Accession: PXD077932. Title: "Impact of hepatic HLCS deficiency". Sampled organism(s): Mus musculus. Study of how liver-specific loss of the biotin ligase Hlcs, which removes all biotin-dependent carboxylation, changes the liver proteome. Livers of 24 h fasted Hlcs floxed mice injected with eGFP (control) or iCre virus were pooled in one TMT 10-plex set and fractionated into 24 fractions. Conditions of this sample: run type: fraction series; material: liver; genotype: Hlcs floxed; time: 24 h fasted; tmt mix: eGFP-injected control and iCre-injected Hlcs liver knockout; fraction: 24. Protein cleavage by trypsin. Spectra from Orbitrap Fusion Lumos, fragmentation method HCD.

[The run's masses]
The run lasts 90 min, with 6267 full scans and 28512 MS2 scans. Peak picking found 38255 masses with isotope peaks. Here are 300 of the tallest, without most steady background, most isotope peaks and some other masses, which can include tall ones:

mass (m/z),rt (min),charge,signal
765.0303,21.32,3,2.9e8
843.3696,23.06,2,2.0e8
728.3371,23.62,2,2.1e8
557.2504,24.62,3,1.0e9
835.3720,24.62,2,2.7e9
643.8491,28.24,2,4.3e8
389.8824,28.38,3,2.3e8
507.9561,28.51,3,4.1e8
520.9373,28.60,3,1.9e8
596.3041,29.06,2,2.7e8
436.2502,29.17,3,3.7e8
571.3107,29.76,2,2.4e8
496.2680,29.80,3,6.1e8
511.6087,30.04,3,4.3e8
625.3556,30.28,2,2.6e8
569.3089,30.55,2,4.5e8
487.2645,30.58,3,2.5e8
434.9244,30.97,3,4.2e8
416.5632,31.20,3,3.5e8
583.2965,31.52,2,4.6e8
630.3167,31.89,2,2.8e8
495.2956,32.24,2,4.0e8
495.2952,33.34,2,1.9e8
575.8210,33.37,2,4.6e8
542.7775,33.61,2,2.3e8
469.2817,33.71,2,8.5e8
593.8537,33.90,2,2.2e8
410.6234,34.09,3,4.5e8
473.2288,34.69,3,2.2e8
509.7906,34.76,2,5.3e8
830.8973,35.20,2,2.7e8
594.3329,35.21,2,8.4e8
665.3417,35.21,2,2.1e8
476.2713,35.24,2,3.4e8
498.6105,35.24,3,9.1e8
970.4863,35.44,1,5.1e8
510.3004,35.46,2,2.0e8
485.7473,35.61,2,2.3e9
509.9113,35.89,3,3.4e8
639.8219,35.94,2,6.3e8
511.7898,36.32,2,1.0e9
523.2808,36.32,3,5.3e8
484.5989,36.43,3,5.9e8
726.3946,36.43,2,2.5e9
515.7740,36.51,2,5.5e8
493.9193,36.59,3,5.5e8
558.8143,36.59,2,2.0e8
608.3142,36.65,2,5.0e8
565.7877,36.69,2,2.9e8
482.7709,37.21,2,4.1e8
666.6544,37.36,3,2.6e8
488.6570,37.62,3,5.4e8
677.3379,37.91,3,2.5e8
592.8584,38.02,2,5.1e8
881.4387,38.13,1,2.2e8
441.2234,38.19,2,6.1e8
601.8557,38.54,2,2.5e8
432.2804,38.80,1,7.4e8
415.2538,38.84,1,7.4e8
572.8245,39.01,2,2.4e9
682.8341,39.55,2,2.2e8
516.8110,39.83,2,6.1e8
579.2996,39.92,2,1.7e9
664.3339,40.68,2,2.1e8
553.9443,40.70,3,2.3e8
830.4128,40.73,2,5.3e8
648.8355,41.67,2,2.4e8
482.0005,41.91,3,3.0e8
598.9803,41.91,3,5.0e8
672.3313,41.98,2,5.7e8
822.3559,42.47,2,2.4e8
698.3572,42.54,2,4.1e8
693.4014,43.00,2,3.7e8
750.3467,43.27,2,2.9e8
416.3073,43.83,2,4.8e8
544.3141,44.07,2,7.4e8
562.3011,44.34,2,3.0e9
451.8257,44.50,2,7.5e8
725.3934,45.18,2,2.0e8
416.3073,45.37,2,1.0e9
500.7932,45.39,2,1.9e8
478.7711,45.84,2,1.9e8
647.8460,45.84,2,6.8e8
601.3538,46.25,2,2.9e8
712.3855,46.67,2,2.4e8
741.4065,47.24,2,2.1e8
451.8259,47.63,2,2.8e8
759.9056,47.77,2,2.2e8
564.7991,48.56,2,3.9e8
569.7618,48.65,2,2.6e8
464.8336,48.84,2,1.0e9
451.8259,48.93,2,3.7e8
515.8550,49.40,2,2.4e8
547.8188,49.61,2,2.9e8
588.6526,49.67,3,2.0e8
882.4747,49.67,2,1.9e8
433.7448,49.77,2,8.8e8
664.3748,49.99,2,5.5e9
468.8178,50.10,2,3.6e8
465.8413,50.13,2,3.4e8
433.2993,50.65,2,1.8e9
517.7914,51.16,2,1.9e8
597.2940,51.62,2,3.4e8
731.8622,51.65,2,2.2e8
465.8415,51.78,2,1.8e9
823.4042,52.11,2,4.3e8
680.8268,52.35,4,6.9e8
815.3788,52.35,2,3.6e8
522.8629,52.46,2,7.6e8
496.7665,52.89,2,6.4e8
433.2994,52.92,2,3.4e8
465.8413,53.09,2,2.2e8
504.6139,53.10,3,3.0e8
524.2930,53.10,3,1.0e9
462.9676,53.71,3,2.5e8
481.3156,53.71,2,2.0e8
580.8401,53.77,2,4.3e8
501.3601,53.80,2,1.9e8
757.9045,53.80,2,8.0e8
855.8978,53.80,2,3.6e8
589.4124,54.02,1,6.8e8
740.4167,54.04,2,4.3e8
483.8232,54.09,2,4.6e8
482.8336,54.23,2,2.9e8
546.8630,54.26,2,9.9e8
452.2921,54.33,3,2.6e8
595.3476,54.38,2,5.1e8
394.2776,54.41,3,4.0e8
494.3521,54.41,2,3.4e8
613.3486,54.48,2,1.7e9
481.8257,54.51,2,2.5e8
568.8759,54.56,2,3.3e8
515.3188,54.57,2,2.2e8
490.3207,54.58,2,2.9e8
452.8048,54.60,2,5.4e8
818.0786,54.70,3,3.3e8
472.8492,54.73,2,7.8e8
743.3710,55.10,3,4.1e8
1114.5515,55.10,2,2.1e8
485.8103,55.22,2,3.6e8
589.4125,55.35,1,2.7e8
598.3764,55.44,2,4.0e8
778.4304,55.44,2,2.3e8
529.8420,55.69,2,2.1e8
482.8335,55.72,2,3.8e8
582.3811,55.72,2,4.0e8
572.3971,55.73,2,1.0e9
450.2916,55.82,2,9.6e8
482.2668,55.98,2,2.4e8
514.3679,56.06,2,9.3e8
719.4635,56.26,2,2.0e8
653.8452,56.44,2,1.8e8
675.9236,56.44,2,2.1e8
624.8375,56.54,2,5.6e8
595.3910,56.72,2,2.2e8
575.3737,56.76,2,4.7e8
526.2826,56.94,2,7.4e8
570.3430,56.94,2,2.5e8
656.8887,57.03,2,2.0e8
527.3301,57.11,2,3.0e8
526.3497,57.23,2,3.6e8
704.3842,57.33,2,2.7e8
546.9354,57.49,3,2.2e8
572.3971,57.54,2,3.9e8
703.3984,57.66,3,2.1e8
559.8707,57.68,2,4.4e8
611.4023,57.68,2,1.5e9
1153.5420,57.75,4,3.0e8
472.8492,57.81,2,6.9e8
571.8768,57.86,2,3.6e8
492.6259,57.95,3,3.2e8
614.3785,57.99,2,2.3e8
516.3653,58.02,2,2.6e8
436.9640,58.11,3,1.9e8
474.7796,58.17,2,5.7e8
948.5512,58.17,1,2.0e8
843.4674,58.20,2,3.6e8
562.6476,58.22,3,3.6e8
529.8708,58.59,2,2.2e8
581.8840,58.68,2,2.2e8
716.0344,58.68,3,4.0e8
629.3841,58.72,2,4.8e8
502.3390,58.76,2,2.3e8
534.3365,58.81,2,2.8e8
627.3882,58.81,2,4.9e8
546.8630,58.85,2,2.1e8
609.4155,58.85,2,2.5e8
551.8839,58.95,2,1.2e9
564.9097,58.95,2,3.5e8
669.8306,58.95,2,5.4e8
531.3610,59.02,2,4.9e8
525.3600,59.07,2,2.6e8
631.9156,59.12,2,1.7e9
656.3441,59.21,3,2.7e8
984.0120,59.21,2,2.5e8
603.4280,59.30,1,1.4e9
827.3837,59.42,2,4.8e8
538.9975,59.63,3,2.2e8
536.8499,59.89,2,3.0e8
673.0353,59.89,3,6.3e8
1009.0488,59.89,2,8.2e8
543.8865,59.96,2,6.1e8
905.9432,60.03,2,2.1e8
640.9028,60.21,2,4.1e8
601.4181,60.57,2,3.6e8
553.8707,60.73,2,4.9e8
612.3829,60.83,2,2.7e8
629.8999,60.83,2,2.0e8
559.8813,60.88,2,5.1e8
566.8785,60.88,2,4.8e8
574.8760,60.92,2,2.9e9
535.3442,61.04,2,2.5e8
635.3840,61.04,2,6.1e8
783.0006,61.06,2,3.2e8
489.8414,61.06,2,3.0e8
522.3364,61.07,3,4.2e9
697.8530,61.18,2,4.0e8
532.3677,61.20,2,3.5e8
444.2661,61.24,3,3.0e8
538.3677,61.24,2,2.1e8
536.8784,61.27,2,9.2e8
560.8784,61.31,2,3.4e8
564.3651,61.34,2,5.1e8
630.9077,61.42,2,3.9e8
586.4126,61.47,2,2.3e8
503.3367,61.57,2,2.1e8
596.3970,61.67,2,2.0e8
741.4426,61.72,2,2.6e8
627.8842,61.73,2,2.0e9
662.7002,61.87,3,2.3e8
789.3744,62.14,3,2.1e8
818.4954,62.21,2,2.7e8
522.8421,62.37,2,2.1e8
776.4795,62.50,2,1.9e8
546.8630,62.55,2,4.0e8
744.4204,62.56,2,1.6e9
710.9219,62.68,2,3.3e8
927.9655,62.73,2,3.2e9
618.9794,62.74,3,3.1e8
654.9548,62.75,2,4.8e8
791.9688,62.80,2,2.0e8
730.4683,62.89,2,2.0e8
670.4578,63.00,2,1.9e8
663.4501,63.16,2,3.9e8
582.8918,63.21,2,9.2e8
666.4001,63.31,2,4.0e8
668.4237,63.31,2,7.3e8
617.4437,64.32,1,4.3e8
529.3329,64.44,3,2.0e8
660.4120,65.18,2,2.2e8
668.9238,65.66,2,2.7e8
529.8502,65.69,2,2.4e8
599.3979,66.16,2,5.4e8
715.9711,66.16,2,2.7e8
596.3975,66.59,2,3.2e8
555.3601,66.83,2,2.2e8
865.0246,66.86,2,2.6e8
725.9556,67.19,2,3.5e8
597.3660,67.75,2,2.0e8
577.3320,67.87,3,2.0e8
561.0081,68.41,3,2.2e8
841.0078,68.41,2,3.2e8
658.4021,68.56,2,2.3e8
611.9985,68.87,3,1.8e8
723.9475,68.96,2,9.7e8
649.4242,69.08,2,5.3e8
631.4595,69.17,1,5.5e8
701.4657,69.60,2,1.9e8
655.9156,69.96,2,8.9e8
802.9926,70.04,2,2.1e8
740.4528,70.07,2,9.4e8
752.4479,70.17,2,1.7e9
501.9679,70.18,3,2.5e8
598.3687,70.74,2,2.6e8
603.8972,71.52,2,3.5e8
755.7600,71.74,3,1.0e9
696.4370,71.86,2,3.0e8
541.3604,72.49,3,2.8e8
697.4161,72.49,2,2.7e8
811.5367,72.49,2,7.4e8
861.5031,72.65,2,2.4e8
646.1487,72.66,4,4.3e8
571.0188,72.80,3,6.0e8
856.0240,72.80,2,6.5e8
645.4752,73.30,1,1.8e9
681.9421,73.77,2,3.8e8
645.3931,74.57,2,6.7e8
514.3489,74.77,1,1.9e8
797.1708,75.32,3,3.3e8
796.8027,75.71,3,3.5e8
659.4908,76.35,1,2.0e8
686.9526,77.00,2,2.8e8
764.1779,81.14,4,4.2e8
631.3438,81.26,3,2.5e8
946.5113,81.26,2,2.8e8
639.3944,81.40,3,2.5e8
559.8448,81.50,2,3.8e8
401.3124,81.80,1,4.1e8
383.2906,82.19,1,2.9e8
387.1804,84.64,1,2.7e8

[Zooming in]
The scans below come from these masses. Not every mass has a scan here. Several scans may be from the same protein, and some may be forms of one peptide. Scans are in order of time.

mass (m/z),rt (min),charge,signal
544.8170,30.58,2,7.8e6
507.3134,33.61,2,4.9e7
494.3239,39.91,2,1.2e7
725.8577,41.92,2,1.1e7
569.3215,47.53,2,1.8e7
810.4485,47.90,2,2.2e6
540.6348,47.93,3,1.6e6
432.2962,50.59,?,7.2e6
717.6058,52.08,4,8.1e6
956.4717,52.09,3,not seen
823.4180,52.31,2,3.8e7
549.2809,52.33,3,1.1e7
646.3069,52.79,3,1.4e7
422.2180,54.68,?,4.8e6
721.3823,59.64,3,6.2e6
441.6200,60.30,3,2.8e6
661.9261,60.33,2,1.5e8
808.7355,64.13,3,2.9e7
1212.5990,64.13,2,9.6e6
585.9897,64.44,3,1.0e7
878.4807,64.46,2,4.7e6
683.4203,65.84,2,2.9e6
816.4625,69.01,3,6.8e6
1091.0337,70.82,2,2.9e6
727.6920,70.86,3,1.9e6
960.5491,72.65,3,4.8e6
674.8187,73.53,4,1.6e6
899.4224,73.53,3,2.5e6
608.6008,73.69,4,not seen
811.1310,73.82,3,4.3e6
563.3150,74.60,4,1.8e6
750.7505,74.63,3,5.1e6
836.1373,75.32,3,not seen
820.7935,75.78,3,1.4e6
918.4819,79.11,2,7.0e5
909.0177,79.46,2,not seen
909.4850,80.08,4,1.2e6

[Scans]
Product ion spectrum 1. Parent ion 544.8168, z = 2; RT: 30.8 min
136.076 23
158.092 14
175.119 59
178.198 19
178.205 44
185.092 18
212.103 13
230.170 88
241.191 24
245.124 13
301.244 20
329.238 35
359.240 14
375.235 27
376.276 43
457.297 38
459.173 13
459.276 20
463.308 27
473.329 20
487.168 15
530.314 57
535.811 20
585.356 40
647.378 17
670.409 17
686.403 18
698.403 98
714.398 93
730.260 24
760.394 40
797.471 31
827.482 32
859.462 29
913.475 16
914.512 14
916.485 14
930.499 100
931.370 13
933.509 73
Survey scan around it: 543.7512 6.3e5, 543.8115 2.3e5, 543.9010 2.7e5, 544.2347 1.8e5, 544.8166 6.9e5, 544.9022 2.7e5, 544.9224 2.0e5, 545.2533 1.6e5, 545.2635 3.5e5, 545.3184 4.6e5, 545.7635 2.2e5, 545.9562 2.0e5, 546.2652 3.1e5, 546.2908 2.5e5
Best hit: (tmt)-VQQELSR
Reliability: 70%
Other candidates: (tmt)-VQQEISR, 25%
The sequence fits with Ile and with Leu.
From: Glutathione synthetase (Gss, P51855) (or a close relative)
Ions assigned (top candidate):
158.092 y1-NH3
175.119 y1
230.170 tag ion
245.124 y2-NH3
301.244 a1
329.238 b1
375.235 y3
457.297 b2
535.811 precursor-H2O++
585.356 b3
686.403 a4
714.398 b4
760.394 y6
827.482 b5
914.512 b6

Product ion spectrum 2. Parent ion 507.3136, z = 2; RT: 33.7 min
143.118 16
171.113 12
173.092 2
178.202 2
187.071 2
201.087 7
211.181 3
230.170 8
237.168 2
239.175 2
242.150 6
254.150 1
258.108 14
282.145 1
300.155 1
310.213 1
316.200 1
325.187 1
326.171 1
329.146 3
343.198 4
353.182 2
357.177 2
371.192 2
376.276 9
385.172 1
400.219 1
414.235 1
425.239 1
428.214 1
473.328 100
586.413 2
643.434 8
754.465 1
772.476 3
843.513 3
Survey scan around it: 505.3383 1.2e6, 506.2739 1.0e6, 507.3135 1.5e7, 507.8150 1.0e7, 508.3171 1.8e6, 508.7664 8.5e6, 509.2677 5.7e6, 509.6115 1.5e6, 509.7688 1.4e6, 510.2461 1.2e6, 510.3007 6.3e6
Best hit: AVAEGIPK(tmt)
Reliability: 99%
From: Methylmalonyl-CoA mutase, mitochondrial (Mmut, P16332)
Ions assigned:
143.118 a2
171.113 b2
173.092 AE-CO internal
187.071 EG internal
201.087 AE internal
230.170 tag ion
242.150 b3
258.108 AEG internal
282.145 VAE-H2O internal
300.155 VAE internal
343.198 a4
353.182 b4-H2O
357.177 VAEG internal
371.192 b4
376.276 y1
400.219 a5
428.214 b5
473.328 y2
586.413 y3
643.434 y4
754.465 y5-H2O
772.476 y5
843.513 y6

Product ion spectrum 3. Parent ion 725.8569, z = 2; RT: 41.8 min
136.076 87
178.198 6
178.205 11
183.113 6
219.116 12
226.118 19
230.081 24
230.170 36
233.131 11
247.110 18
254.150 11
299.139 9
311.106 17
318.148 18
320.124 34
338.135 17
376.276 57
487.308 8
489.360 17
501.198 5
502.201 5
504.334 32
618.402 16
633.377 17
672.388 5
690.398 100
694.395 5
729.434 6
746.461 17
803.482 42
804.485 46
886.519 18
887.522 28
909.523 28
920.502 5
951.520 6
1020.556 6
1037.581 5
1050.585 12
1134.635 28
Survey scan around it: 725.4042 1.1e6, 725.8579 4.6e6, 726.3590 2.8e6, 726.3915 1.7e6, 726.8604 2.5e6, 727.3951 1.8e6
Best hit: SSYYM(ox)IGEQK(tmt)
Reliability: 99%
From: Nicotinamide N-methyltransferase (Nnmt, O55239)
Ions assigned:
136.076 imm. Y
230.170 tag ion
311.106 YM(ox) internal
318.148 M(ox)IG internal
320.124 b3-H2O
338.135 b3
376.276 y1
487.308 y2-NH3
501.198 b4
504.334 y2
633.377 y3
672.388 y4-H2O
690.398 y4
803.482 y5
886.519 y6-CH4SO

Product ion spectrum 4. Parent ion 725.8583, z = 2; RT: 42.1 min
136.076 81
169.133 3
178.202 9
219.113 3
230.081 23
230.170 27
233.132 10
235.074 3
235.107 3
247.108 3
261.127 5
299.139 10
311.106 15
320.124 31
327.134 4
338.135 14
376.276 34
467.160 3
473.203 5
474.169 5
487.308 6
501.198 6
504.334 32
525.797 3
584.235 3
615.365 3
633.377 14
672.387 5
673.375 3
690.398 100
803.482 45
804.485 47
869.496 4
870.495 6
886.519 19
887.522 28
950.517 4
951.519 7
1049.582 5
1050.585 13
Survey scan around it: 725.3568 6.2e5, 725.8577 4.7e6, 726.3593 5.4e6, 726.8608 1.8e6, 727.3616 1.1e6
Same precursor as scan 3 and at about the same time. The peaks in common include scan 3's b3, b4, y1, y2, y3, y4 and y5.
Best hit: SSYYM(ox)IGEQK(tmt)
Reliability: 99%
From: Nicotinamide N-methyltransferase (Nnmt, O55239)
Ions assigned:
136.076 imm. Y
230.170 tag ion
233.132 M(ox)I-CO internal
261.127 M(ox)I internal
299.139 YY-CO internal
311.106 YM(ox) internal
320.124 b3-H2O
327.134 YY internal
338.135 b3
376.276 y1
473.203 a4
474.169 YYM(ox) internal
487.308 y2-NH3
501.198 b4
504.334 y2
584.235 b5-CH4SO
615.365 y3-H2O
633.377 y3
672.387 y4-H2O
673.375 y4-NH3
690.398 y4
803.482 y5
886.519 y6-CH4SO
950.517 y6
1049.582 y7-CH4SO

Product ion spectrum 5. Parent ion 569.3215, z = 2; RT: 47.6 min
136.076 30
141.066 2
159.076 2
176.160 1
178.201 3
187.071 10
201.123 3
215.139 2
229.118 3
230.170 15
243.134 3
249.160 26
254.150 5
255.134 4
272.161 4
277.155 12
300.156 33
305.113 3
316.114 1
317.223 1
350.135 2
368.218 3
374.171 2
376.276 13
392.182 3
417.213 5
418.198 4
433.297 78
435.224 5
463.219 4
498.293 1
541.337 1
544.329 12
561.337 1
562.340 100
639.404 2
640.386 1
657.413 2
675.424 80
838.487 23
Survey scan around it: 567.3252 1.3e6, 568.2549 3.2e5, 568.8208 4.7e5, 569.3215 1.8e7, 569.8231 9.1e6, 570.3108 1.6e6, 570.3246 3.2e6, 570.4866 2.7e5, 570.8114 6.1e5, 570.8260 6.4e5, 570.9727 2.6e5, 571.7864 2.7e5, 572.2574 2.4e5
Best hit: ADLYLEGK(tmt)
Reliability: 99%
From: Isoleucine--tRNA ligase, mitochondrial (Iars2, Q8BIJ6)
Ions assigned:
136.076 imm. Y
159.076 a2
187.071 b2
201.123 DL-CO internal
215.139 LE-CO internal
229.118 DL internal
230.170 tag ion
243.134 LE internal
249.160 LY-CO internal
272.161 a3
277.155 LY internal
300.156 b3
376.276 y1
392.182 DLY internal
433.297 y2
435.224 a4
463.219 b4
544.329 y3-H2O
562.340 y3
657.413 y4-H2O
675.424 y4
838.487 y5

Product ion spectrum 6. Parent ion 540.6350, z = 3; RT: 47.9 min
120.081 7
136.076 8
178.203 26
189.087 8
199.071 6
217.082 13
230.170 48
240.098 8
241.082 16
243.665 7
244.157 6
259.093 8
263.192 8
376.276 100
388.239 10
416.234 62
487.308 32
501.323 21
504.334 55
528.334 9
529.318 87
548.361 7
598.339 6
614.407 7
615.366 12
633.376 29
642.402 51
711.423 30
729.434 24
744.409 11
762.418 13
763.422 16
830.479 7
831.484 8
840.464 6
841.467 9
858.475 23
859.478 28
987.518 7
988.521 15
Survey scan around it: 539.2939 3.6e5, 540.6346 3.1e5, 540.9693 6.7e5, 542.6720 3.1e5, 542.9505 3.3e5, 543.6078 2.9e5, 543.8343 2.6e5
Best hit: (tmt)-GEILSEEEQK(tmt)
Reliability: 99%
From: Choline/ethanolamine kinase (Chkb, O55229)
Ions assigned:
189.087 SE-CO internal
199.071 SE-H2O internal
217.082 SE internal
230.170 tag ion
241.082 EE-H2O internal
244.157 y2-NH3++
259.093 EE internal
376.276 y1
388.239 a2
416.234 b2
487.308 y2-NH3
501.323 a3
504.334 y2
529.318 b3
614.407 a4
615.366 y3-H2O
633.376 y3
642.402 b4
711.423 b5-H2O
729.434 b5
744.409 y4-H2O
762.418 y4
830.479 a6
840.464 b6-H2O
858.475 b6
987.518 b7

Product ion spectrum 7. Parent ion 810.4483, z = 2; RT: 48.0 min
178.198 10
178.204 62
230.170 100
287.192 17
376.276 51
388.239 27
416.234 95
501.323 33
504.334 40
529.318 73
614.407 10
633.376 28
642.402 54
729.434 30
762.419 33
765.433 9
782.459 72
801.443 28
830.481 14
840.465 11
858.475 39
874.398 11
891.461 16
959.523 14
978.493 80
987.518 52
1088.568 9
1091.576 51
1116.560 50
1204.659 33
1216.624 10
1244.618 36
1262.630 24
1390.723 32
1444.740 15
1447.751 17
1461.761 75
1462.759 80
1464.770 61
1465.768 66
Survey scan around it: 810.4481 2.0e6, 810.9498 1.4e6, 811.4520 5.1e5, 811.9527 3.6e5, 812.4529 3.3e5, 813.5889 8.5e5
The same neutral mass as scan 6, in a different charge state and at about the same time. Shared peaks include scan 6's b4, b5, b6, b7, y1, y2, y3 and y4.
Best hit: (tmt)-GEILSEEEQK(tmt)
Reliability: 99%
From: Choline/ethanolamine kinase (Chkb, O55229)
Ions assigned:
230.170 tag ion
287.192 b1
376.276 y1
388.239 a2
416.234 b2
501.323 a3
504.334 y2
529.318 b3
614.407 a4
633.376 y3
642.402 b4
729.434 b5
762.419 y4
801.443 precursor-H2O++
830.481 a6
840.465 b6-H2O
858.475 b6
891.461 y5
959.523 a7
978.493 y6
987.518 b7
1088.568 a8
1091.576 y7
1116.560 b8
1204.659 y8
1216.624 a9
1244.618 b9

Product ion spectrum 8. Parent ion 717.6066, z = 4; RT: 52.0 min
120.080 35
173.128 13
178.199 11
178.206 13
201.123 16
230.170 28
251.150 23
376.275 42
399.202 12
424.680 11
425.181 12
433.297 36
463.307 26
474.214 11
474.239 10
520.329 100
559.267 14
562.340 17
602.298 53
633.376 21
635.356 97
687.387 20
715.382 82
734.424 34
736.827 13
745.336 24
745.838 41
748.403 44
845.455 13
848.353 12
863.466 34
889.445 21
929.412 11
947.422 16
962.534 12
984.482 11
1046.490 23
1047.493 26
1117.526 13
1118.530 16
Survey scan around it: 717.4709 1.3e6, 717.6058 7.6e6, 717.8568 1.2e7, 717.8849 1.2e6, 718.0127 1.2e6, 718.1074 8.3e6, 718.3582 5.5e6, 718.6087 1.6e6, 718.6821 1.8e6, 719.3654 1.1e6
Best hit: LHDEDHTVVASNNGPAFTVEVDGSK(tmt)
Reliability: 99%
From: Propionyl-CoA carboxylase alpha chain, mitochondrial (Pcca, Q91ZA3)
Ions assigned:
120.080 imm. F
173.128 TV-CO internal
201.123 TV internal
230.170 tag ion
251.150 b2
376.275 y1
424.680 b7++
463.307 y2
474.214 b8++
520.329 y3
559.267 b10++
635.356 y4
734.424 y5
736.827 b14-NH3++
745.336 b14++
745.838 b14++ isotope
845.455 y6-H2O
848.353 b7
863.466 y6
929.412 b8-H2O
947.422 b8
962.534 y7
1046.490 b9
1047.493 b9 isotope
1117.526 b10
1118.530 b10 isotope

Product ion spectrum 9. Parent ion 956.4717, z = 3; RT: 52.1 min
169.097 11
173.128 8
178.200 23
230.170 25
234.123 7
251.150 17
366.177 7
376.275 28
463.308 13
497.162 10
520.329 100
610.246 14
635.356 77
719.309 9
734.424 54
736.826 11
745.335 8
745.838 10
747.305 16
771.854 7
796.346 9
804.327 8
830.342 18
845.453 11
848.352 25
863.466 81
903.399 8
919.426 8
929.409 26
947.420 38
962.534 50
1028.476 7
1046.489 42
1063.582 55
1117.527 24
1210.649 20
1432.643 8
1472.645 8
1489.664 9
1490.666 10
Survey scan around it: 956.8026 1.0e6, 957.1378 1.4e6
The same neutral mass as scan 8, in a different charge state and at about the same time. Recurring here: that scan's b14++, y1, y2, y3, y4, y5, y6 and y7.
Best hit: LHDEDHTVVASNNGPAFTVEVDGSK(tmt)
Reliability: 99%
From: Propionyl-CoA carboxylase alpha chain, mitochondrial (Pcca, Q91ZA3)
Ions assigned:
169.097 PA internal
230.170 tag ion
251.150 b2
366.177 b3
376.275 y1
463.308 y2
497.162 HDED internal
520.329 y3
610.246 b5
635.356 y4
719.309 a6
734.424 y5
736.826 b14-NH3++
745.335 b14++
745.838 b14++ isotope
747.305 b6
830.342 b7-H2O
845.453 y6-H2O
848.352 b7
863.466 y6
919.426 a8
929.409 b8-H2O
947.420 b8
962.534 y7
1028.476 b9-H2O
1046.489 b9
1063.582 y8
1117.527 b10
1210.649 y9
1432.643 b13
1472.645 b14-NH3
1489.664 b14
1490.666 b14 isotope

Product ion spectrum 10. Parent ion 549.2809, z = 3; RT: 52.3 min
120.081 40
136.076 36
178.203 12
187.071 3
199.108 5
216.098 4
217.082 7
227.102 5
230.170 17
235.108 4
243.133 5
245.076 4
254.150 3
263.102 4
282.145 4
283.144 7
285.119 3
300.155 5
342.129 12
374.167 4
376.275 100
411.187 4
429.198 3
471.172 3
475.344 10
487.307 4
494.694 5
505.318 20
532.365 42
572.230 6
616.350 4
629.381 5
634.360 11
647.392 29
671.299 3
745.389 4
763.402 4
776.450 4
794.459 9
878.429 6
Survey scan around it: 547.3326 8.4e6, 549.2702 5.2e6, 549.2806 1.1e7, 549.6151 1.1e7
Best hit: ASNTSEVYFDGVK(tmt)
Reliability: 99%
From: Very long-chain specific acyl-CoA dehydrogenase, mitochondrial (Acadvl, P50544)
Ions assigned:
120.081 imm. F
136.076 imm. Y
216.098 NT internal
217.082 SE internal
230.170 tag ion
235.108 FD-CO internal
263.102 FD internal
374.167 b4
376.275 y1
475.344 y2
532.365 y3
572.230 b6-H2O
629.381 y4-H2O
647.392 y4
671.299 b7-H2O
776.450 y5-H2O
794.459 y5

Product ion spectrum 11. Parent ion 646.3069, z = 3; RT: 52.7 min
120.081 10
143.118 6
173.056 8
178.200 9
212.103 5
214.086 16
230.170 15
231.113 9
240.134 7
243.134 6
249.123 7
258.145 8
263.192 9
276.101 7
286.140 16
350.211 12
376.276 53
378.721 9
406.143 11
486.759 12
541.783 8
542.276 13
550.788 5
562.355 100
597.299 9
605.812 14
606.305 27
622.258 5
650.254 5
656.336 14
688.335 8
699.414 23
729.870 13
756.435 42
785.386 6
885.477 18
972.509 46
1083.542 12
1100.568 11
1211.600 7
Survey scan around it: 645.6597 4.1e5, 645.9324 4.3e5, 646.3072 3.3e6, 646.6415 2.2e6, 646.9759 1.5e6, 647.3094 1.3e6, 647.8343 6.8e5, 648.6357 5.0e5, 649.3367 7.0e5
Best hit: DGLEFM(ox)QQSEGHWK(tmt)
Reliability: 99%
From: Tetratricopeptide repeat protein 38 (Ttc38, A3KMP2)
Ions assigned:
120.081 imm. F
173.056 b2
230.170 tag ion
243.134 LE internal
258.145 a3
276.101 M(ox)Q internal
286.140 b3
350.211 y3++
376.276 y1
378.721 y4++
486.759 y6++
541.783 y7-H2O++
542.276 y7-NH3++
550.788 y7++
562.355 y2
605.812 y8-H2O++
606.305 y8-NH3++
656.336 y9-CH4SO++
688.335 y9++
699.414 y3
756.435 y4
885.477 y5
972.509 y6
1083.542 y7-NH3
1100.568 y7
1211.600 y8-NH3

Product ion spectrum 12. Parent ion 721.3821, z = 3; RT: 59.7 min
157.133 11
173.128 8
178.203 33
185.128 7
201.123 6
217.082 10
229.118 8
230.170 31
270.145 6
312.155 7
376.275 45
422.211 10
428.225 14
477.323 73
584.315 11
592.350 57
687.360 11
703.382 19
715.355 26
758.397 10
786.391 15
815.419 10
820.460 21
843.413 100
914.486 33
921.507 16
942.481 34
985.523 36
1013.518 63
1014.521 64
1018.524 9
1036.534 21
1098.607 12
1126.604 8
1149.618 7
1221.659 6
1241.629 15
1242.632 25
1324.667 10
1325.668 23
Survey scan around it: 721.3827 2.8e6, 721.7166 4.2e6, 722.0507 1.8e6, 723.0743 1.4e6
Best hit: VRGDVGMAGVAIDTVEDTK(tmt)
Reliability: 99%
From: Methylmalonyl-CoA mutase, mitochondrial (Mmut, P16332)
Ions assigned:
157.133 AI-CO internal
173.128 TV-CO internal
185.128 AI internal
201.123 TV internal
217.082 DT internal
229.118 ID internal
230.170 tag ion
376.275 y1
422.211 b9++
428.225 b4
477.323 y2
584.315 b6
592.350 y3
687.360 a7
703.382 y4-H2O
715.355 b7
758.397 a8
786.391 b8
815.419 a9
820.460 y5
843.413 b9
914.486 a10
921.507 y6
942.481 b10
985.523 a11
1013.518 b11
1014.521 b11 isotope
1018.524 y7-H2O
1036.534 y7
1098.607 a12
1126.604 b12
1149.618 y8
1241.629 b13
1324.667 b14-H2O

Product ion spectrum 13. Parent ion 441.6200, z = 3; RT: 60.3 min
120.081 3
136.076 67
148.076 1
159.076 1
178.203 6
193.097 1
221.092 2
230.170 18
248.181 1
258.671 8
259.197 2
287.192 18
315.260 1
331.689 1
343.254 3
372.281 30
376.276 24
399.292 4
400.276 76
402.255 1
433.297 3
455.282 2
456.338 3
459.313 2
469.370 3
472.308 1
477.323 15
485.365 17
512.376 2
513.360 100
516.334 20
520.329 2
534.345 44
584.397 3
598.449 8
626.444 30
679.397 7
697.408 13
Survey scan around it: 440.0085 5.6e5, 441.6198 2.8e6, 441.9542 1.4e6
Best hit: (tmt)-GILLYGTK(tmt)
Reliability: 99%
From: Very long-chain specific acyl-CoA dehydrogenase, mitochondrial (Acadvl, P50544)
Ions assigned:
136.076 imm. Y
159.076 GT internal
193.097 YG-CO internal
221.092 YG internal
230.170 tag ion
258.671 y3-H2O++
259.197 a1
287.192 b1
372.281 a2
376.276 y1
400.276 b2
459.313 y2-H2O
477.323 y2
485.365 a3
513.360 b3
516.334 y3-H2O
534.345 y3
598.449 a4
626.444 b4
679.397 y4-H2O
697.408 y4

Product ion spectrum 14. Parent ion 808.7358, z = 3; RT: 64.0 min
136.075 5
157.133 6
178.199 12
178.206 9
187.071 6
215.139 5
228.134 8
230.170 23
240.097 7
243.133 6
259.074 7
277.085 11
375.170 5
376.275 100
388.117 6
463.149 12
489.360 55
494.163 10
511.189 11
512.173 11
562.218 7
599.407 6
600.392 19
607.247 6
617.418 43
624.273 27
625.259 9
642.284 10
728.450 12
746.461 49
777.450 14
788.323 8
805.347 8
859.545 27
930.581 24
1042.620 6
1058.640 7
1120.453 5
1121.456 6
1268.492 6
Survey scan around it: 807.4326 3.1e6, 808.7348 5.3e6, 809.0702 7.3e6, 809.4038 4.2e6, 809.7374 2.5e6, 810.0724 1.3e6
Best hit: EGGGNNLYGEEM(ox)VQALEQLK(tmt)
Reliability: 99%
From: Glutathione synthetase (Gss, P51855)
Ions assigned:
136.075 imm. Y
187.071 b2
215.139 LE-CO internal
228.134 NL internal
230.170 tag ion
243.133 LE internal
259.074 EM(ox)-H2O internal
277.085 EM(ox) internal
375.170 M(ox)VQ internal
376.275 y1
463.149 GEEM(ox) internal
489.360 y2
511.189 b6-H2O
512.173 b6-NH3
599.407 y3-H2O
600.392 y3-NH3
617.418 y3
624.273 b7-H2O
625.259 b7-NH3
642.284 b7
728.450 y4-H2O
746.461 y4
788.323 b8-NH3
805.347 b8
859.545 y5
930.581 y6
1058.640 y7
1120.453 b11
1121.456 b11 isotope

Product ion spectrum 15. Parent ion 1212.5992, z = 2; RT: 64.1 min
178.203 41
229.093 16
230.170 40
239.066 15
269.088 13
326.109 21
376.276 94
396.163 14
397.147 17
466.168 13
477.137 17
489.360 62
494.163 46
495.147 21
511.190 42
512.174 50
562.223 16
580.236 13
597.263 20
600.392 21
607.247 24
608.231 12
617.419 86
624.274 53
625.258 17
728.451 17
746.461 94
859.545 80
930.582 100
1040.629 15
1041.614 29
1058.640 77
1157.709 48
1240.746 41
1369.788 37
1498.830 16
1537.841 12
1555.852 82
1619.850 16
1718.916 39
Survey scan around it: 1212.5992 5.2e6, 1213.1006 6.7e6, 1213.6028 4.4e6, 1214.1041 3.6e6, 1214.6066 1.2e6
The same neutral mass as scan 14, in a different charge state and at about the same time. The peaks in common include that scan's y1, y2, y3, y4, y5, y6 and y7.
Best hit: EGGGNNLYGEEM(ox)VQALEQLK(tmt)
Reliability: 90%
From: Glutathione synthetase (Gss, P51855)
Ions assigned:
229.093 NN internal
230.170 tag ion
376.276 y1
397.147 b5-H2O
489.360 y2
511.190 b6-H2O
512.174 b6-NH3
600.392 y3-NH3
617.419 y3
624.274 b7-H2O
625.258 b7-NH3
728.451 y4-H2O
746.461 y4
859.545 y5
930.582 y6
1040.629 y7-H2O
1041.614 y7-NH3
1058.640 y7
1157.709 y8
1240.746 y9-CH4SO
1369.788 y10-CH4SO
1498.830 y11-CH4SO
1555.852 y12-CH4SO
1619.850 y12
1718.916 y13-CH4SO

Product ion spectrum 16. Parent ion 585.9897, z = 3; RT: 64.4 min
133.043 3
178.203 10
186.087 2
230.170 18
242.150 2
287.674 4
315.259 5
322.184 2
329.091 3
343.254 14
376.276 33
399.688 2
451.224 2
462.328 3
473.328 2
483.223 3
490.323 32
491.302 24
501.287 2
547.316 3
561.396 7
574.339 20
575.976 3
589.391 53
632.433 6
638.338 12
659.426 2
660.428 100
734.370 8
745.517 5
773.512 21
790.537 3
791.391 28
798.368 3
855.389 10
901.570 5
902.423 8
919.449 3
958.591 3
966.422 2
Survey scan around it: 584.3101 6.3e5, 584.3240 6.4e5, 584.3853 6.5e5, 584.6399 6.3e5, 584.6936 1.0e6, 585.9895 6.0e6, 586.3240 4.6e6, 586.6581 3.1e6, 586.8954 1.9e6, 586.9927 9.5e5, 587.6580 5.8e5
Best hit: (tmt)-LFVALQGC(cam)M(ox)DK(tmt)
Reliability: 99%
From: Very long-chain specific acyl-CoA dehydrogenase, mitochondrial (Acadvl, P50544)
Ions assigned:
133.043 imm. C(cam)
186.087 QG internal
230.170 tag ion
242.150 LQ internal
315.259 a1
343.254 b1
376.276 y1
399.688 y4++
462.328 a2
483.223 y6-H2O++
490.323 b2
491.302 y2
561.396 a3
574.339 y3-CH4SO
589.391 b3
632.433 a4
638.338 y3
660.428 b4
734.370 y4-CH4SO
745.517 a5
773.512 b5
791.391 y5-CH4SO
798.368 y4
855.389 y5
901.570 b6
919.449 y6-CH4SO
958.591 b7
966.422 y6-NH3

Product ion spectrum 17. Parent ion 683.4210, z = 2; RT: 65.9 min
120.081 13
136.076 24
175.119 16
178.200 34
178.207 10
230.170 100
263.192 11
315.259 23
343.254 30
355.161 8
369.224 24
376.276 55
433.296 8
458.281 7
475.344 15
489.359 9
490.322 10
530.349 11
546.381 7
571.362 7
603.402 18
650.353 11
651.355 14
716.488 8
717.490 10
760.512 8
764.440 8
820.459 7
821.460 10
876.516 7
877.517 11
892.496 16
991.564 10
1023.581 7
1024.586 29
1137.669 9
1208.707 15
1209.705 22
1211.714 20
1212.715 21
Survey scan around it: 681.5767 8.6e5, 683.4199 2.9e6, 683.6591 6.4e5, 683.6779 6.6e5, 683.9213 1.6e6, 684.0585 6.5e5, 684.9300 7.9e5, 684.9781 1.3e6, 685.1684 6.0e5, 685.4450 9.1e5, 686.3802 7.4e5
Best hit: (tmt)-IFC(cam)LGAVK(tmt)
Reliability: 99%
From: Nicotinamide N-methyltransferase (Nnmt, O55239)
Ions assigned:
120.081 imm. F
230.170 tag ion
315.259 a1
343.254 b1
376.276 y1
475.344 y2
490.322 b2
546.381 y3
603.402 y4
650.353 b3
716.488 y5
820.459 b5
876.516 y6
1023.581 y7

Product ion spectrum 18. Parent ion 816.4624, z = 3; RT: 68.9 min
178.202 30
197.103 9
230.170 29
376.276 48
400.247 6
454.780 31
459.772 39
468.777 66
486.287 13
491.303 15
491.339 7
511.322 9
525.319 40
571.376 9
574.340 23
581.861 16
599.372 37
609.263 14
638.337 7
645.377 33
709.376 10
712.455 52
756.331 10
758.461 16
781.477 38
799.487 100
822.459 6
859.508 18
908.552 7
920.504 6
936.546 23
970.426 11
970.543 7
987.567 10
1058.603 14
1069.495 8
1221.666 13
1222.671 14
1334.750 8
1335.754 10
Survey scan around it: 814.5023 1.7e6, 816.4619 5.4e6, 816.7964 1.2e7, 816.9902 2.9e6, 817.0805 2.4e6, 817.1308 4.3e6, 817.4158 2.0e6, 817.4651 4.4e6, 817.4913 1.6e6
Best hit: (tmt)-AQGLISHIIYAQTLAM(ox)DK(tmt)
Reliability: 99%
From: Glycine N-acyltransferase-like protein (Gm4952, Q5FW57)
Ions assigned:
230.170 tag ion
376.276 y1
459.772 b7-H2O++
468.777 b7++
486.287 b3
491.303 y2
525.319 b8++
571.376 a4
574.340 y3-CH4SO
581.861 b9++
599.372 b4
638.337 y3
645.377 y4-CH4SO
709.376 y4
712.455 b5
758.461 y5-CH4SO
781.477 b6-H2O
799.487 b6
822.459 y5
859.508 y6-CH4SO
908.552 a7
936.546 b7
987.567 y7-CH4SO
1058.603 y8-CH4SO
1221.666 y9-CH4SO
1222.671 y9-CH4SO isotope
1334.750 y10-CH4SO
1335.754 y10-CH4SO isotope

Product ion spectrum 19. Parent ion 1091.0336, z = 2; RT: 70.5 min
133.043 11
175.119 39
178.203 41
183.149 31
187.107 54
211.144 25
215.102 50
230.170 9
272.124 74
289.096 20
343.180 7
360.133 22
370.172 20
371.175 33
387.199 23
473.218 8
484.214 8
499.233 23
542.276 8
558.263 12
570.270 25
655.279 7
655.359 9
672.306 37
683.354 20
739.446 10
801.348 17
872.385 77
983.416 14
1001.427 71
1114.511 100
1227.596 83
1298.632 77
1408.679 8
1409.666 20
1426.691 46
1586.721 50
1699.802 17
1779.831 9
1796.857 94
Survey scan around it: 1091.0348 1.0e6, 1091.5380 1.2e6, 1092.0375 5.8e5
Best hit: DVGLPLC(cam)QALLEAENGNPDR
Reliability: 99%
From: Tetratricopeptide repeat protein 38 (Ttc38, A3KMP2)
Ions assigned:
133.043 imm. C(cam)
175.119 y1
183.149 LP-CO internal
187.107 a2
211.144 LP internal
215.102 b2
272.124 b3
289.096 C(cam)Q internal
360.133 C(cam)QA internal
370.172 y3-NH3
371.175 PLC(cam) internal
387.199 y3
473.218 LC(cam)QA internal
484.214 y4-NH3
499.233 PLC(cam)Q internal
558.263 y5
570.270 PLC(cam)QA internal
655.279 y6-NH3
672.306 y6
683.354 PLC(cam)QAL internal
801.348 y7
872.385 y8
983.416 y9-H2O
1001.427 y9
1114.511 y10
1227.596 y11
1298.632 y12
1408.679 y13-H2O
1409.666 y13-NH3
1426.691 y13
1586.721 y14
1699.802 y15
1779.831 y16-NH3
1796.857 y16

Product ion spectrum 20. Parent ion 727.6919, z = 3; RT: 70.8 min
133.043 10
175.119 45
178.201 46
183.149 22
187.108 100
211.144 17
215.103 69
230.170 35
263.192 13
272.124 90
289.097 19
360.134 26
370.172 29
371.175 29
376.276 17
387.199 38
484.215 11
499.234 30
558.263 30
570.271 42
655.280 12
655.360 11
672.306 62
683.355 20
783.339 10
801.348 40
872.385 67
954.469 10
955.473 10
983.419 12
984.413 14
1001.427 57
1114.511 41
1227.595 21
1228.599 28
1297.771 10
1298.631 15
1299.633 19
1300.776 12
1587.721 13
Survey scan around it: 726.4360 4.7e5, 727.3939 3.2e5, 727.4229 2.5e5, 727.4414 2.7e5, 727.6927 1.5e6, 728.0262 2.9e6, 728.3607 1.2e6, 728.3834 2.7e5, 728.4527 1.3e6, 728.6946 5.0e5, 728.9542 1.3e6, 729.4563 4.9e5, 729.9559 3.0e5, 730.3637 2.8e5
Same neutral mass as scan 19, at another charge and at about the same time. Shared peaks include scan 19's y5, y6, y7, y8, y9, y10, y11 and y12.
Best hit: DVGLPLC(cam)QALLEAENGNPDR
Reliability: 99%
From: Tetratricopeptide repeat protein 38 (Ttc38, A3KMP2)
Ions assigned:
133.043 imm. C(cam)
175.119 y1
183.149 LP-CO internal
187.108 a2
211.144 LP internal
215.103 b2
272.124 b3
289.097 C(cam)Q internal
360.134 C(cam)QA internal
370.172 y3-NH3
371.175 PLC(cam) internal
387.199 y3
484.215 y4-NH3
499.234 PLC(cam)Q internal
558.263 y5
570.271 PLC(cam)QA internal
655.280 y6-NH3
672.306 y6
683.355 PLC(cam)QAL internal
783.339 y7-H2O
801.348 y7
872.385 y8
954.469 b9
955.473 y17++
983.419 y9-H2O
1001.427 y9
1114.511 y10
1227.595 y11
1228.599 y11 isotope
1298.631 y12
1299.633 y12 isotope

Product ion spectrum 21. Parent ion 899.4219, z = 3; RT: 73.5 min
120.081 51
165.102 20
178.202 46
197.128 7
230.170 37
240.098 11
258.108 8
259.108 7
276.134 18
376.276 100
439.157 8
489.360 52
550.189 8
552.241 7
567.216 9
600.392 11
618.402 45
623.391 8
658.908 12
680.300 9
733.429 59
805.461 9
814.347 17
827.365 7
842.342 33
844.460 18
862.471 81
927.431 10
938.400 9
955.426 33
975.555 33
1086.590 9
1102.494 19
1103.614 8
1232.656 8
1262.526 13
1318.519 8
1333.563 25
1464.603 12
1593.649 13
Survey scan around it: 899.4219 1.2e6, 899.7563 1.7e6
Best hit: FQQDDAHIFC(cam)AMEQIEDEIK(tmt)
Reliability: 99%
From: Threonine--tRNA ligase 1, cytoplasmic (Tars1, Q9D0R2)
Ions assigned:
120.081 imm. F
230.170 tag ion
240.098 EQ-H2O internal
258.108 EQ internal
259.108 b2-NH3
276.134 b2
376.276 y1
439.157 DDAH internal
489.360 y2
600.392 y3-H2O
618.402 y3
733.429 y4
814.347 a7
842.342 b7
844.460 y5-H2O
862.471 y5
927.431 a8
938.400 b8-NH3
955.426 b8
975.555 y6
1086.590 y7-NH3
1102.494 b9
1103.614 y7
1232.656 y8
1262.526 b10
1333.563 b11
1464.603 b12
1593.649 b13

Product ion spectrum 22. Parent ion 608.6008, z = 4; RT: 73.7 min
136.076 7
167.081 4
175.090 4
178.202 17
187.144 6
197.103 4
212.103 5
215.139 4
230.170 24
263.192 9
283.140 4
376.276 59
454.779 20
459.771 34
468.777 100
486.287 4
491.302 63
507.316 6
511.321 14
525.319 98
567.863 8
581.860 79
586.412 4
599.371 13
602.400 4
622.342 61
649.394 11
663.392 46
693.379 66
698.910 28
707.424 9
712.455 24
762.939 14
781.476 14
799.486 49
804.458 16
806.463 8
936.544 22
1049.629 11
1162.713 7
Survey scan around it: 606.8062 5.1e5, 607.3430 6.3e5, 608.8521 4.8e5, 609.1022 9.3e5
Against scan 18, the neutral mass is about 15.99 Da lighter. The peaks in common include that scan's b5, b6, b7, b7++, b8++, b9++, y1 and y2. Shifted by that mass: that scan's y3 to 622.342, y4 to 693.379, y5 to 806.463.
Best hit: (tmt)-AQGLISHIIYAQTLAMDK(tmt)
Reliability: 99%
From: Glycine N-acyltransferase-like protein (Gm4952, Q5FW57)
Ions assigned:
136.076 imm. Y
187.144 TL-CO internal
215.139 TL internal
230.170 tag ion
376.276 y1
459.771 b7-H2O++
468.777 b7++
486.287 b3
491.302 y2
525.319 b8++
581.860 b9++
599.371 b4
622.342 y3
663.392 b10++
693.379 y4
698.910 b11++
712.455 b5
762.939 b12++
781.476 b6-H2O
799.486 b6
804.458 b13-H2O++
806.463 y5
936.544 b7
1049.629 b8
1162.713 b9

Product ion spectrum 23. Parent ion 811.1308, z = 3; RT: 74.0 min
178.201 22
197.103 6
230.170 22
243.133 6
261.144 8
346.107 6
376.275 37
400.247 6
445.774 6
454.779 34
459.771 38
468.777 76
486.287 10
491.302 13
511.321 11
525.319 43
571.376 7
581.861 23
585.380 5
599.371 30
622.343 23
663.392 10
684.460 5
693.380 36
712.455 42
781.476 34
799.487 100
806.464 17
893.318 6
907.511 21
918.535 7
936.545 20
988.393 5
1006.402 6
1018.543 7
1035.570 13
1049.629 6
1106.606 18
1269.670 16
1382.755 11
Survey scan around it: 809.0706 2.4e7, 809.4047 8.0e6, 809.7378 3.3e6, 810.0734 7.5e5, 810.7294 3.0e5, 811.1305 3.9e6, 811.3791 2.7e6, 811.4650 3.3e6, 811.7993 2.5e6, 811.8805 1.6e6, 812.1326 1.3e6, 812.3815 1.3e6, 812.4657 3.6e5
Same neutral mass as scan 22, at another charge and at about the same time. Recurring here: that scan's b8++, b9++, b10++, y1, y2, y3, y4 and y5.
Best hit: (tmt)-AQGLISHIIYAQTLAMDK(tmt)
Reliability: 99%
From: Glycine N-acyltransferase-like protein (Gm4952, Q5FW57)
Ions assigned:
230.170 tag ion
376.275 y1
459.771 b7-H2O++
468.777 b7++
486.287 b3
491.302 y2
525.319 b8++
571.376 a4
581.861 b9++
599.371 b4
622.343 y3
663.392 b10++
684.460 a5
693.380 y4
712.455 b5
781.476 b6-H2O
799.487 b6
806.464 y5
907.511 y6
918.535 b7-H2O
936.545 b7
1018.543 y7-NH3
1035.570 y7
1049.629 b8
1106.606 y8
1269.670 y9
1382.755 y10

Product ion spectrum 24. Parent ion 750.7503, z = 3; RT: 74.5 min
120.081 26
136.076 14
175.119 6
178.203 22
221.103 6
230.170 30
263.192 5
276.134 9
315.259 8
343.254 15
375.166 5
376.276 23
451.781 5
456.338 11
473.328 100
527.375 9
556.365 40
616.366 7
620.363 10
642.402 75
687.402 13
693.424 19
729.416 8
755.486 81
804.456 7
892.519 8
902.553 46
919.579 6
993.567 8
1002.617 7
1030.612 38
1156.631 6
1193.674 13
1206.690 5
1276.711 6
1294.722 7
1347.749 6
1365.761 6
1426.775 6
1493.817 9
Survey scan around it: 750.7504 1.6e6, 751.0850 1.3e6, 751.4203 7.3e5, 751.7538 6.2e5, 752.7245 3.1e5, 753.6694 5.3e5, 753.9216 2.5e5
Best hit: (tmt)-IIADIFQYTAQHM(ox)PK(tmt)
Reliability: 99%
From: Methylmalonyl-CoA mutase, mitochondrial (Mmut, P16332)
Ions assigned:
120.081 imm. F
136.076 imm. Y
230.170 tag ion
276.134 FQ internal
315.259 a1
343.254 b1
376.276 y1
456.338 b2
473.328 y2
527.375 b3
556.365 y3-CH4SO
620.363 y3
642.402 b4
693.424 y4-CH4SO
729.416 precursor-CH4SO+++
755.486 b5
892.519 y6-CH4SO
902.553 b6
993.567 y7-CH4SO
1002.617 a7
1030.612 b7
1156.631 y8-CH4SO
1193.674 b8
1276.711 b9-H2O
1294.722 b9
1347.749 b10-H2O
1365.761 b10
1493.817 b11

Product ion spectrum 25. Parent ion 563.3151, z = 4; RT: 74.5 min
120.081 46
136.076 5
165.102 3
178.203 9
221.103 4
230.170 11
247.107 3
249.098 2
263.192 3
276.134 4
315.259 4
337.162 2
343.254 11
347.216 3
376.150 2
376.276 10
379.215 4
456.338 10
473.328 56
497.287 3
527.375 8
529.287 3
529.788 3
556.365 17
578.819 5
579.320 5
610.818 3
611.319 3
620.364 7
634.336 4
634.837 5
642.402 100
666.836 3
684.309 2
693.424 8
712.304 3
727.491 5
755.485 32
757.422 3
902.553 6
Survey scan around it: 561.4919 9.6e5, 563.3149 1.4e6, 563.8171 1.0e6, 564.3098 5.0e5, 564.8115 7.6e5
The same neutral mass as scan 24, at another charge and at about the same time. Shared peaks include that scan's b2, b3, b4, b5, b6, y1, y2 and y3.
Best hit: (tmt)-IIADIFQYTAQHM(ox)PK(tmt)
Reliability: 99%
From: Methylmalonyl-CoA mutase, mitochondrial (Mmut, P16332)
Ions assigned:
120.081 imm. F
136.076 imm. Y
230.170 tag ion
276.134 FQ internal
315.259 a1
337.162 AQH internal
343.254 b1
347.216 y4-CH4SO++
376.276 y1
379.215 y4++
456.338 b2
473.328 y2
497.287 y7-CH4SO++
527.375 b3
529.287 y7++
529.788 y7++ isotope
556.365 y3-CH4SO
578.819 y8-CH4SO++
579.320 y8-CH4SO++ isotope
610.818 y8++
611.319 y8++ isotope
620.364 y3
642.402 b4
693.424 y4-CH4SO
727.491 a5
755.485 b5
757.422 y4
902.553 b6

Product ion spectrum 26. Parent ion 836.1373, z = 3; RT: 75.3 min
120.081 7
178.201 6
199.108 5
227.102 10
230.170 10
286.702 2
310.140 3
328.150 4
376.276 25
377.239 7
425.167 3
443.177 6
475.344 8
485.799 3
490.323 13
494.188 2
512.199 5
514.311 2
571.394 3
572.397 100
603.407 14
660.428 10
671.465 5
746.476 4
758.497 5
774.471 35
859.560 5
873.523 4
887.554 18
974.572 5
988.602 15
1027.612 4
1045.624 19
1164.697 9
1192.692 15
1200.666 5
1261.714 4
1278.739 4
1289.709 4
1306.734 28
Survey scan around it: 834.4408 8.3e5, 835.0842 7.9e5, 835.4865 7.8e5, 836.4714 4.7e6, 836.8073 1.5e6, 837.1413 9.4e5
Best hit: (tmt)-FLLGNLTGFNPETDSVPVK(tmt)
Reliability: 99%
From: Isoleucine--tRNA ligase, mitochondrial (Iars2, Q8BIJ6)
Ions assigned:
120.081 imm. F
199.108 PE-CO internal
227.102 PE internal
230.170 tag ion
286.702 y3++
310.140 PET-H2O internal
328.150 PET internal
376.276 y1
377.239 b1
443.177 PETD internal
475.344 y2
490.323 b2
572.397 y3
603.407 b3
660.428 b4
671.465 y4
746.476 a5
758.497 y5
774.471 b5
859.560 a6
873.523 y6
887.554 b6
974.572 y7
988.602 b7
1027.612 b8-H2O
1045.624 b8
1164.697 a9
1192.692 b9
1200.666 y9
1278.739 a10
1289.709 b10-NH3
1306.734 b10

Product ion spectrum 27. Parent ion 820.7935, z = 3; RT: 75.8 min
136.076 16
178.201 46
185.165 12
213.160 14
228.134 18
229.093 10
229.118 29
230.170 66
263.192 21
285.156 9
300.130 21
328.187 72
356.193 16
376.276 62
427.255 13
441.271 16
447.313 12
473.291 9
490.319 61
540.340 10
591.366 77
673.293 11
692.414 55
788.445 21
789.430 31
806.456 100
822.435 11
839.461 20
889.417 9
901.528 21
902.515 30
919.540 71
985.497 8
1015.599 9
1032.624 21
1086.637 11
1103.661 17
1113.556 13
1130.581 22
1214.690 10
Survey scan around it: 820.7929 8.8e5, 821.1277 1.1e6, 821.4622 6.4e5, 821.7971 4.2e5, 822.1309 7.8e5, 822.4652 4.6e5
Best hit: LDVLVNNAYAGVQAILNTTNK(tmt)
Reliability: 99%
From: Dehydrogenase/reductase SDR family member 1 (Dhrs1, Q99L04)
Ions assigned:
136.076 imm. Y
185.165 VL-CO internal
213.160 VL internal
228.134 VQ internal
229.093 NN internal
229.118 b2
230.170 tag ion
285.156 GVQ internal
300.130 NNA internal
328.187 b3
356.193 AGVQ internal
376.276 y1
427.255 DVLV internal
441.271 b4
473.291 y2-NH3
490.319 y2
540.340 b5
591.366 y3
692.414 y4
788.445 y5-H2O
789.430 y5-NH3
806.456 y5
822.435 b8-NH3
839.461 b8
901.528 y6-H2O
902.515 y6-NH3
919.540 y6
985.497 b9-NH3
1015.599 y7-NH3
1032.624 y7
1086.637 y8-NH3
1103.661 y8
1113.556 b11-NH3
1130.581 b11
1214.690 y9-NH3

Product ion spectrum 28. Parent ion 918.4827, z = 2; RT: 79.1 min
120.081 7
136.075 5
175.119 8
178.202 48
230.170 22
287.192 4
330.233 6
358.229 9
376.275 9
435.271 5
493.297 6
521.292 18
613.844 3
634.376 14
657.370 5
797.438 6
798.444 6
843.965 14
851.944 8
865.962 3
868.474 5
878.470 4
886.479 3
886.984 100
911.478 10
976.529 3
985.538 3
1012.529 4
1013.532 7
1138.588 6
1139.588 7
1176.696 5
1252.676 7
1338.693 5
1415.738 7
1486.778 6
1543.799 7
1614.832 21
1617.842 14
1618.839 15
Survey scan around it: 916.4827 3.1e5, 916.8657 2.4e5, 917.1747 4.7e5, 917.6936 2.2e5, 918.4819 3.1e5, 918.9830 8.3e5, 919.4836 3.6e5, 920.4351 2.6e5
Best hit: (tmt)-GAYIYNTLM(ox)EFIR
Reliability: 99%
From: Threonine--tRNA ligase 1, cytoplasmic (Tars1, Q9D0R2)
Ions assigned:
120.081 imm. F
136.075 imm. Y
175.119 y1
230.170 tag ion
287.192 b1
330.233 a2
358.229 b2
435.271 y3
493.297 a3
521.292 b3
634.376 b4
797.438 b5
798.444 b5 isotope
886.479 precursor-CH4SO++
911.478 b6
1012.529 b7
1138.588 y9-CH4SO
1139.588 y9-CH4SO isotope

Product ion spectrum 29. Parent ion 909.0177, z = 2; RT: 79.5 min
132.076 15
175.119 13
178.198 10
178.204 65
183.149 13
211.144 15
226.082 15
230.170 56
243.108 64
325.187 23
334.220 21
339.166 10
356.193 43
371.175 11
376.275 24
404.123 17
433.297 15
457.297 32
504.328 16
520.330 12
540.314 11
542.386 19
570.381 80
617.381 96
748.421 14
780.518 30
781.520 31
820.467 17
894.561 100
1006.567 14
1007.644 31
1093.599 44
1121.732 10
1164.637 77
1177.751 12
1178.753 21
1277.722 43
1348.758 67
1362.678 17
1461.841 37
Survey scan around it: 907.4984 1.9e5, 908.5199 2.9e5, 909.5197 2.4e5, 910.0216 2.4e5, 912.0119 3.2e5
Best hit: NQLLAIASSVFVASQLR
Reliability: 99%
From: Propionyl-CoA carboxylase alpha chain, mitochondrial (Pcca, Q91ZA3)
Ions assigned:
175.119 y1
226.082 b2-NH3
243.108 b2
339.166 b3-NH3
356.193 b3
540.314 b5
820.467 y7
1006.567 y9
1093.599 y10
1164.637 y11
1277.722 y12
1348.758 y13
1461.841 y14

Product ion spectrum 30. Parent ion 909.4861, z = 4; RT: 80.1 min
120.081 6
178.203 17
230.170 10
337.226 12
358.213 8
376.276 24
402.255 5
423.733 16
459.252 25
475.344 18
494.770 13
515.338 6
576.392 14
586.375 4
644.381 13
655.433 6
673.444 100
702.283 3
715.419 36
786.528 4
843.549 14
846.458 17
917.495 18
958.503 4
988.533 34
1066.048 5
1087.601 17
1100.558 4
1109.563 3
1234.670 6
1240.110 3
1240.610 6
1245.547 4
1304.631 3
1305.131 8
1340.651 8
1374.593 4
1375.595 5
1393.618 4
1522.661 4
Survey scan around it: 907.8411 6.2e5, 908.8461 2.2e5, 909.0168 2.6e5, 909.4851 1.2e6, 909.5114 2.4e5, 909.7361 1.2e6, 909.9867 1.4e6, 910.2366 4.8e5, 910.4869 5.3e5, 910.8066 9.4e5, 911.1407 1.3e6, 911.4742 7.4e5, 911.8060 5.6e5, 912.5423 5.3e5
Best hit: (tmt)-TAIEAMAAVFGGTQSLHTNSFDEALGLPTVK(tmt)
Reliability: 99%
From: Methylmalonyl-CoA mutase, mitochondrial (Mmut, P16332)
Ions assigned:
120.081 imm. F
230.170 tag ion
337.226 y4++
376.276 y1
402.255 b2
475.344 y2
515.338 b3
576.392 y3
644.381 b4
655.433 y4-H2O
673.444 y4
715.419 b5
786.528 y5
843.549 y6
846.458 b6
917.495 b7
988.533 b8
1087.601 b9
1100.558 b20-NH3++
1234.670 b10
1240.110 b22++
1240.610 b22++ isotope
1304.631 b23++
1305.131 b23++ isotope

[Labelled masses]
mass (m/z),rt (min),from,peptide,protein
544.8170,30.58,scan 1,(tmt)-VQQELSR (I or L uncertain),Gss (or a close relative)
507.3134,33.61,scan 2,AVAEGIPK(tmt),Mmut
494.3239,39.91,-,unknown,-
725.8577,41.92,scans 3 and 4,SSYYM(ox)IGEQK(tmt),Nnmt
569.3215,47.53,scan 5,ADLYLEGK(tmt),Iars2
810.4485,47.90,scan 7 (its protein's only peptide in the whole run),(tmt)-GEILSEEEQK(tmt),Chkb (rests on one peptide)
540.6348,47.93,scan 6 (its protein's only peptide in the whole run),(tmt)-GEILSEEEQK(tmt),Chkb (rests on one peptide)
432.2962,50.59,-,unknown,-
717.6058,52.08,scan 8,LHDEDHTVVASNNGPAFTVEVDGSK(tmt),Pcca
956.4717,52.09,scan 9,LHDEDHTVVASNNGPAFTVEVDGSK(tmt),Pcca
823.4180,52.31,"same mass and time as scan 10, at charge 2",ASNTSEVYFDGVK(tmt),Acadvl
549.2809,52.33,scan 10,ASNTSEVYFDGVK(tmt),Acadvl
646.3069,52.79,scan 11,DGLEFM(ox)QQSEGHWK(tmt),Ttc38
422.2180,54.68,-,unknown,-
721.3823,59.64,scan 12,VRGDVGMAGVAIDTVEDTK(tmt),Mmut
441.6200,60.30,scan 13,(tmt)-GILLYGTK(tmt),Acadvl
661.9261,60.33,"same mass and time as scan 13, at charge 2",(tmt)-GILLYGTK(tmt),Acadvl
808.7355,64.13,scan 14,EGGGNNLYGEEM(ox)VQALEQLK(tmt),Gss
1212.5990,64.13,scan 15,EGGGNNLYGEEM(ox)VQALEQLK(tmt),Gss
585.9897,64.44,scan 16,(tmt)-LFVALQGC(cam)M(ox)DK(tmt),Acadvl
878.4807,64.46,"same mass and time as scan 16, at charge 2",(tmt)-LFVALQGC(cam)M(ox)DK(tmt),Acadvl
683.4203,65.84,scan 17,(tmt)-IFC(cam)LGAVK(tmt),Nnmt
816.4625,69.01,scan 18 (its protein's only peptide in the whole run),(tmt)-AQGLISHIIYAQTLAM(ox)DK(tmt),Gm4952 (rests on one peptide)
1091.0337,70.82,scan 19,DVGLPLC(cam)QALLEAENGNPDR,Ttc38
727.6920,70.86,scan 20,DVGLPLC(cam)QALLEAENGNPDR,Ttc38
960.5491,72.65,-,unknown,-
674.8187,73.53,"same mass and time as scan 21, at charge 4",FQQDDAHIFC(cam)AMEQIEDEIK(tmt),Tars1
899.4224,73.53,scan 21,FQQDDAHIFC(cam)AMEQIEDEIK(tmt),Tars1
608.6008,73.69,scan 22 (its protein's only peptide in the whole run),(tmt)-AQGLISHIIYAQTLAMDK(tmt),Gm4952 (rests on one peptide)
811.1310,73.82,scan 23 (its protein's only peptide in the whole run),(tmt)-AQGLISHIIYAQTLAMDK(tmt),Gm4952 (rests on one peptide)
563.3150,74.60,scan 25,(tmt)-IIADIFQYTAQHM(ox)PK(tmt),Mmut
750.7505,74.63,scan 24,(tmt)-IIADIFQYTAQHM(ox)PK(tmt),Mmut
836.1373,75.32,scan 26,(tmt)-FLLGNLTGFNPETDSVPVK(tmt),Iars2
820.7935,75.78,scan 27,LDVLVNNAYAGVQAILNTTNK(tmt),Dhrs1
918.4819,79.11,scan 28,(tmt)-GAYIYNTLM(ox)EFIR,Tars1
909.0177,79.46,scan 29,NQLLAIASSVFVASQLR,Pcca
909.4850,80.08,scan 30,(tmt)-TAIEAMAAVFGGTQSLHTNSFDEALGLPTVK(tmt),Mmut

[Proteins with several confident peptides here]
- Scans 1, 14 and 15: 2 peptides of Glutathione synthetase (Gss, P51855). These scans cover residues 307-313 and 368-387 of its 474 residues. 1 of the peptides could also come from a close relative.
- Scans 2, 12, 24, 25 and 30: 4 peptides of Methylmalonyl-CoA mutase, mitochondrial (Mmut, P16332). These scans cover residues 151-169, 239-253, 368-398 and 456-463 of its 748 residues.
- Scans 3, 4 and 17: 2 peptides of Nicotinamide N-methyltransferase (Nnmt, O55239). These scans cover residues 48-55 and 201-210 of its 264 residues.
- Scans 5 and 26: 2 peptides of Isoleucine--tRNA ligase, mitochondrial (Iars2, Q8BIJ6). These scans cover residues 618-625 and 732-750 of its 1012 residues.
- Scans 8, 9 and 29: 2 peptides of Propionyl-CoA carboxylase alpha chain, mitochondrial (Pcca, Q91ZA3). These scans cover residues 519-535 and 561-585 of its 724 residues.
- Scans 10, 13 and 16: 3 peptides of Very long-chain specific acyl-CoA dehydrogenase, mitochondrial (Acadvl, P50544). These scans cover residues 189-196, 305-317 and 471-481 of its 656 residues.
- Scans 11, 19 and 20: 2 peptides of Tetratricopeptide repeat protein 38 (Ttc38, A3KMP2). These scans cover residues 228-241 and 370-389 of its 465 residues.
- Scans 21 and 28: 2 peptides of Threonine--tRNA ligase 1, cytoplasmic (Tars1, Q9D0R2). These scans cover residues 348-360 and 457-476 of its 722 residues.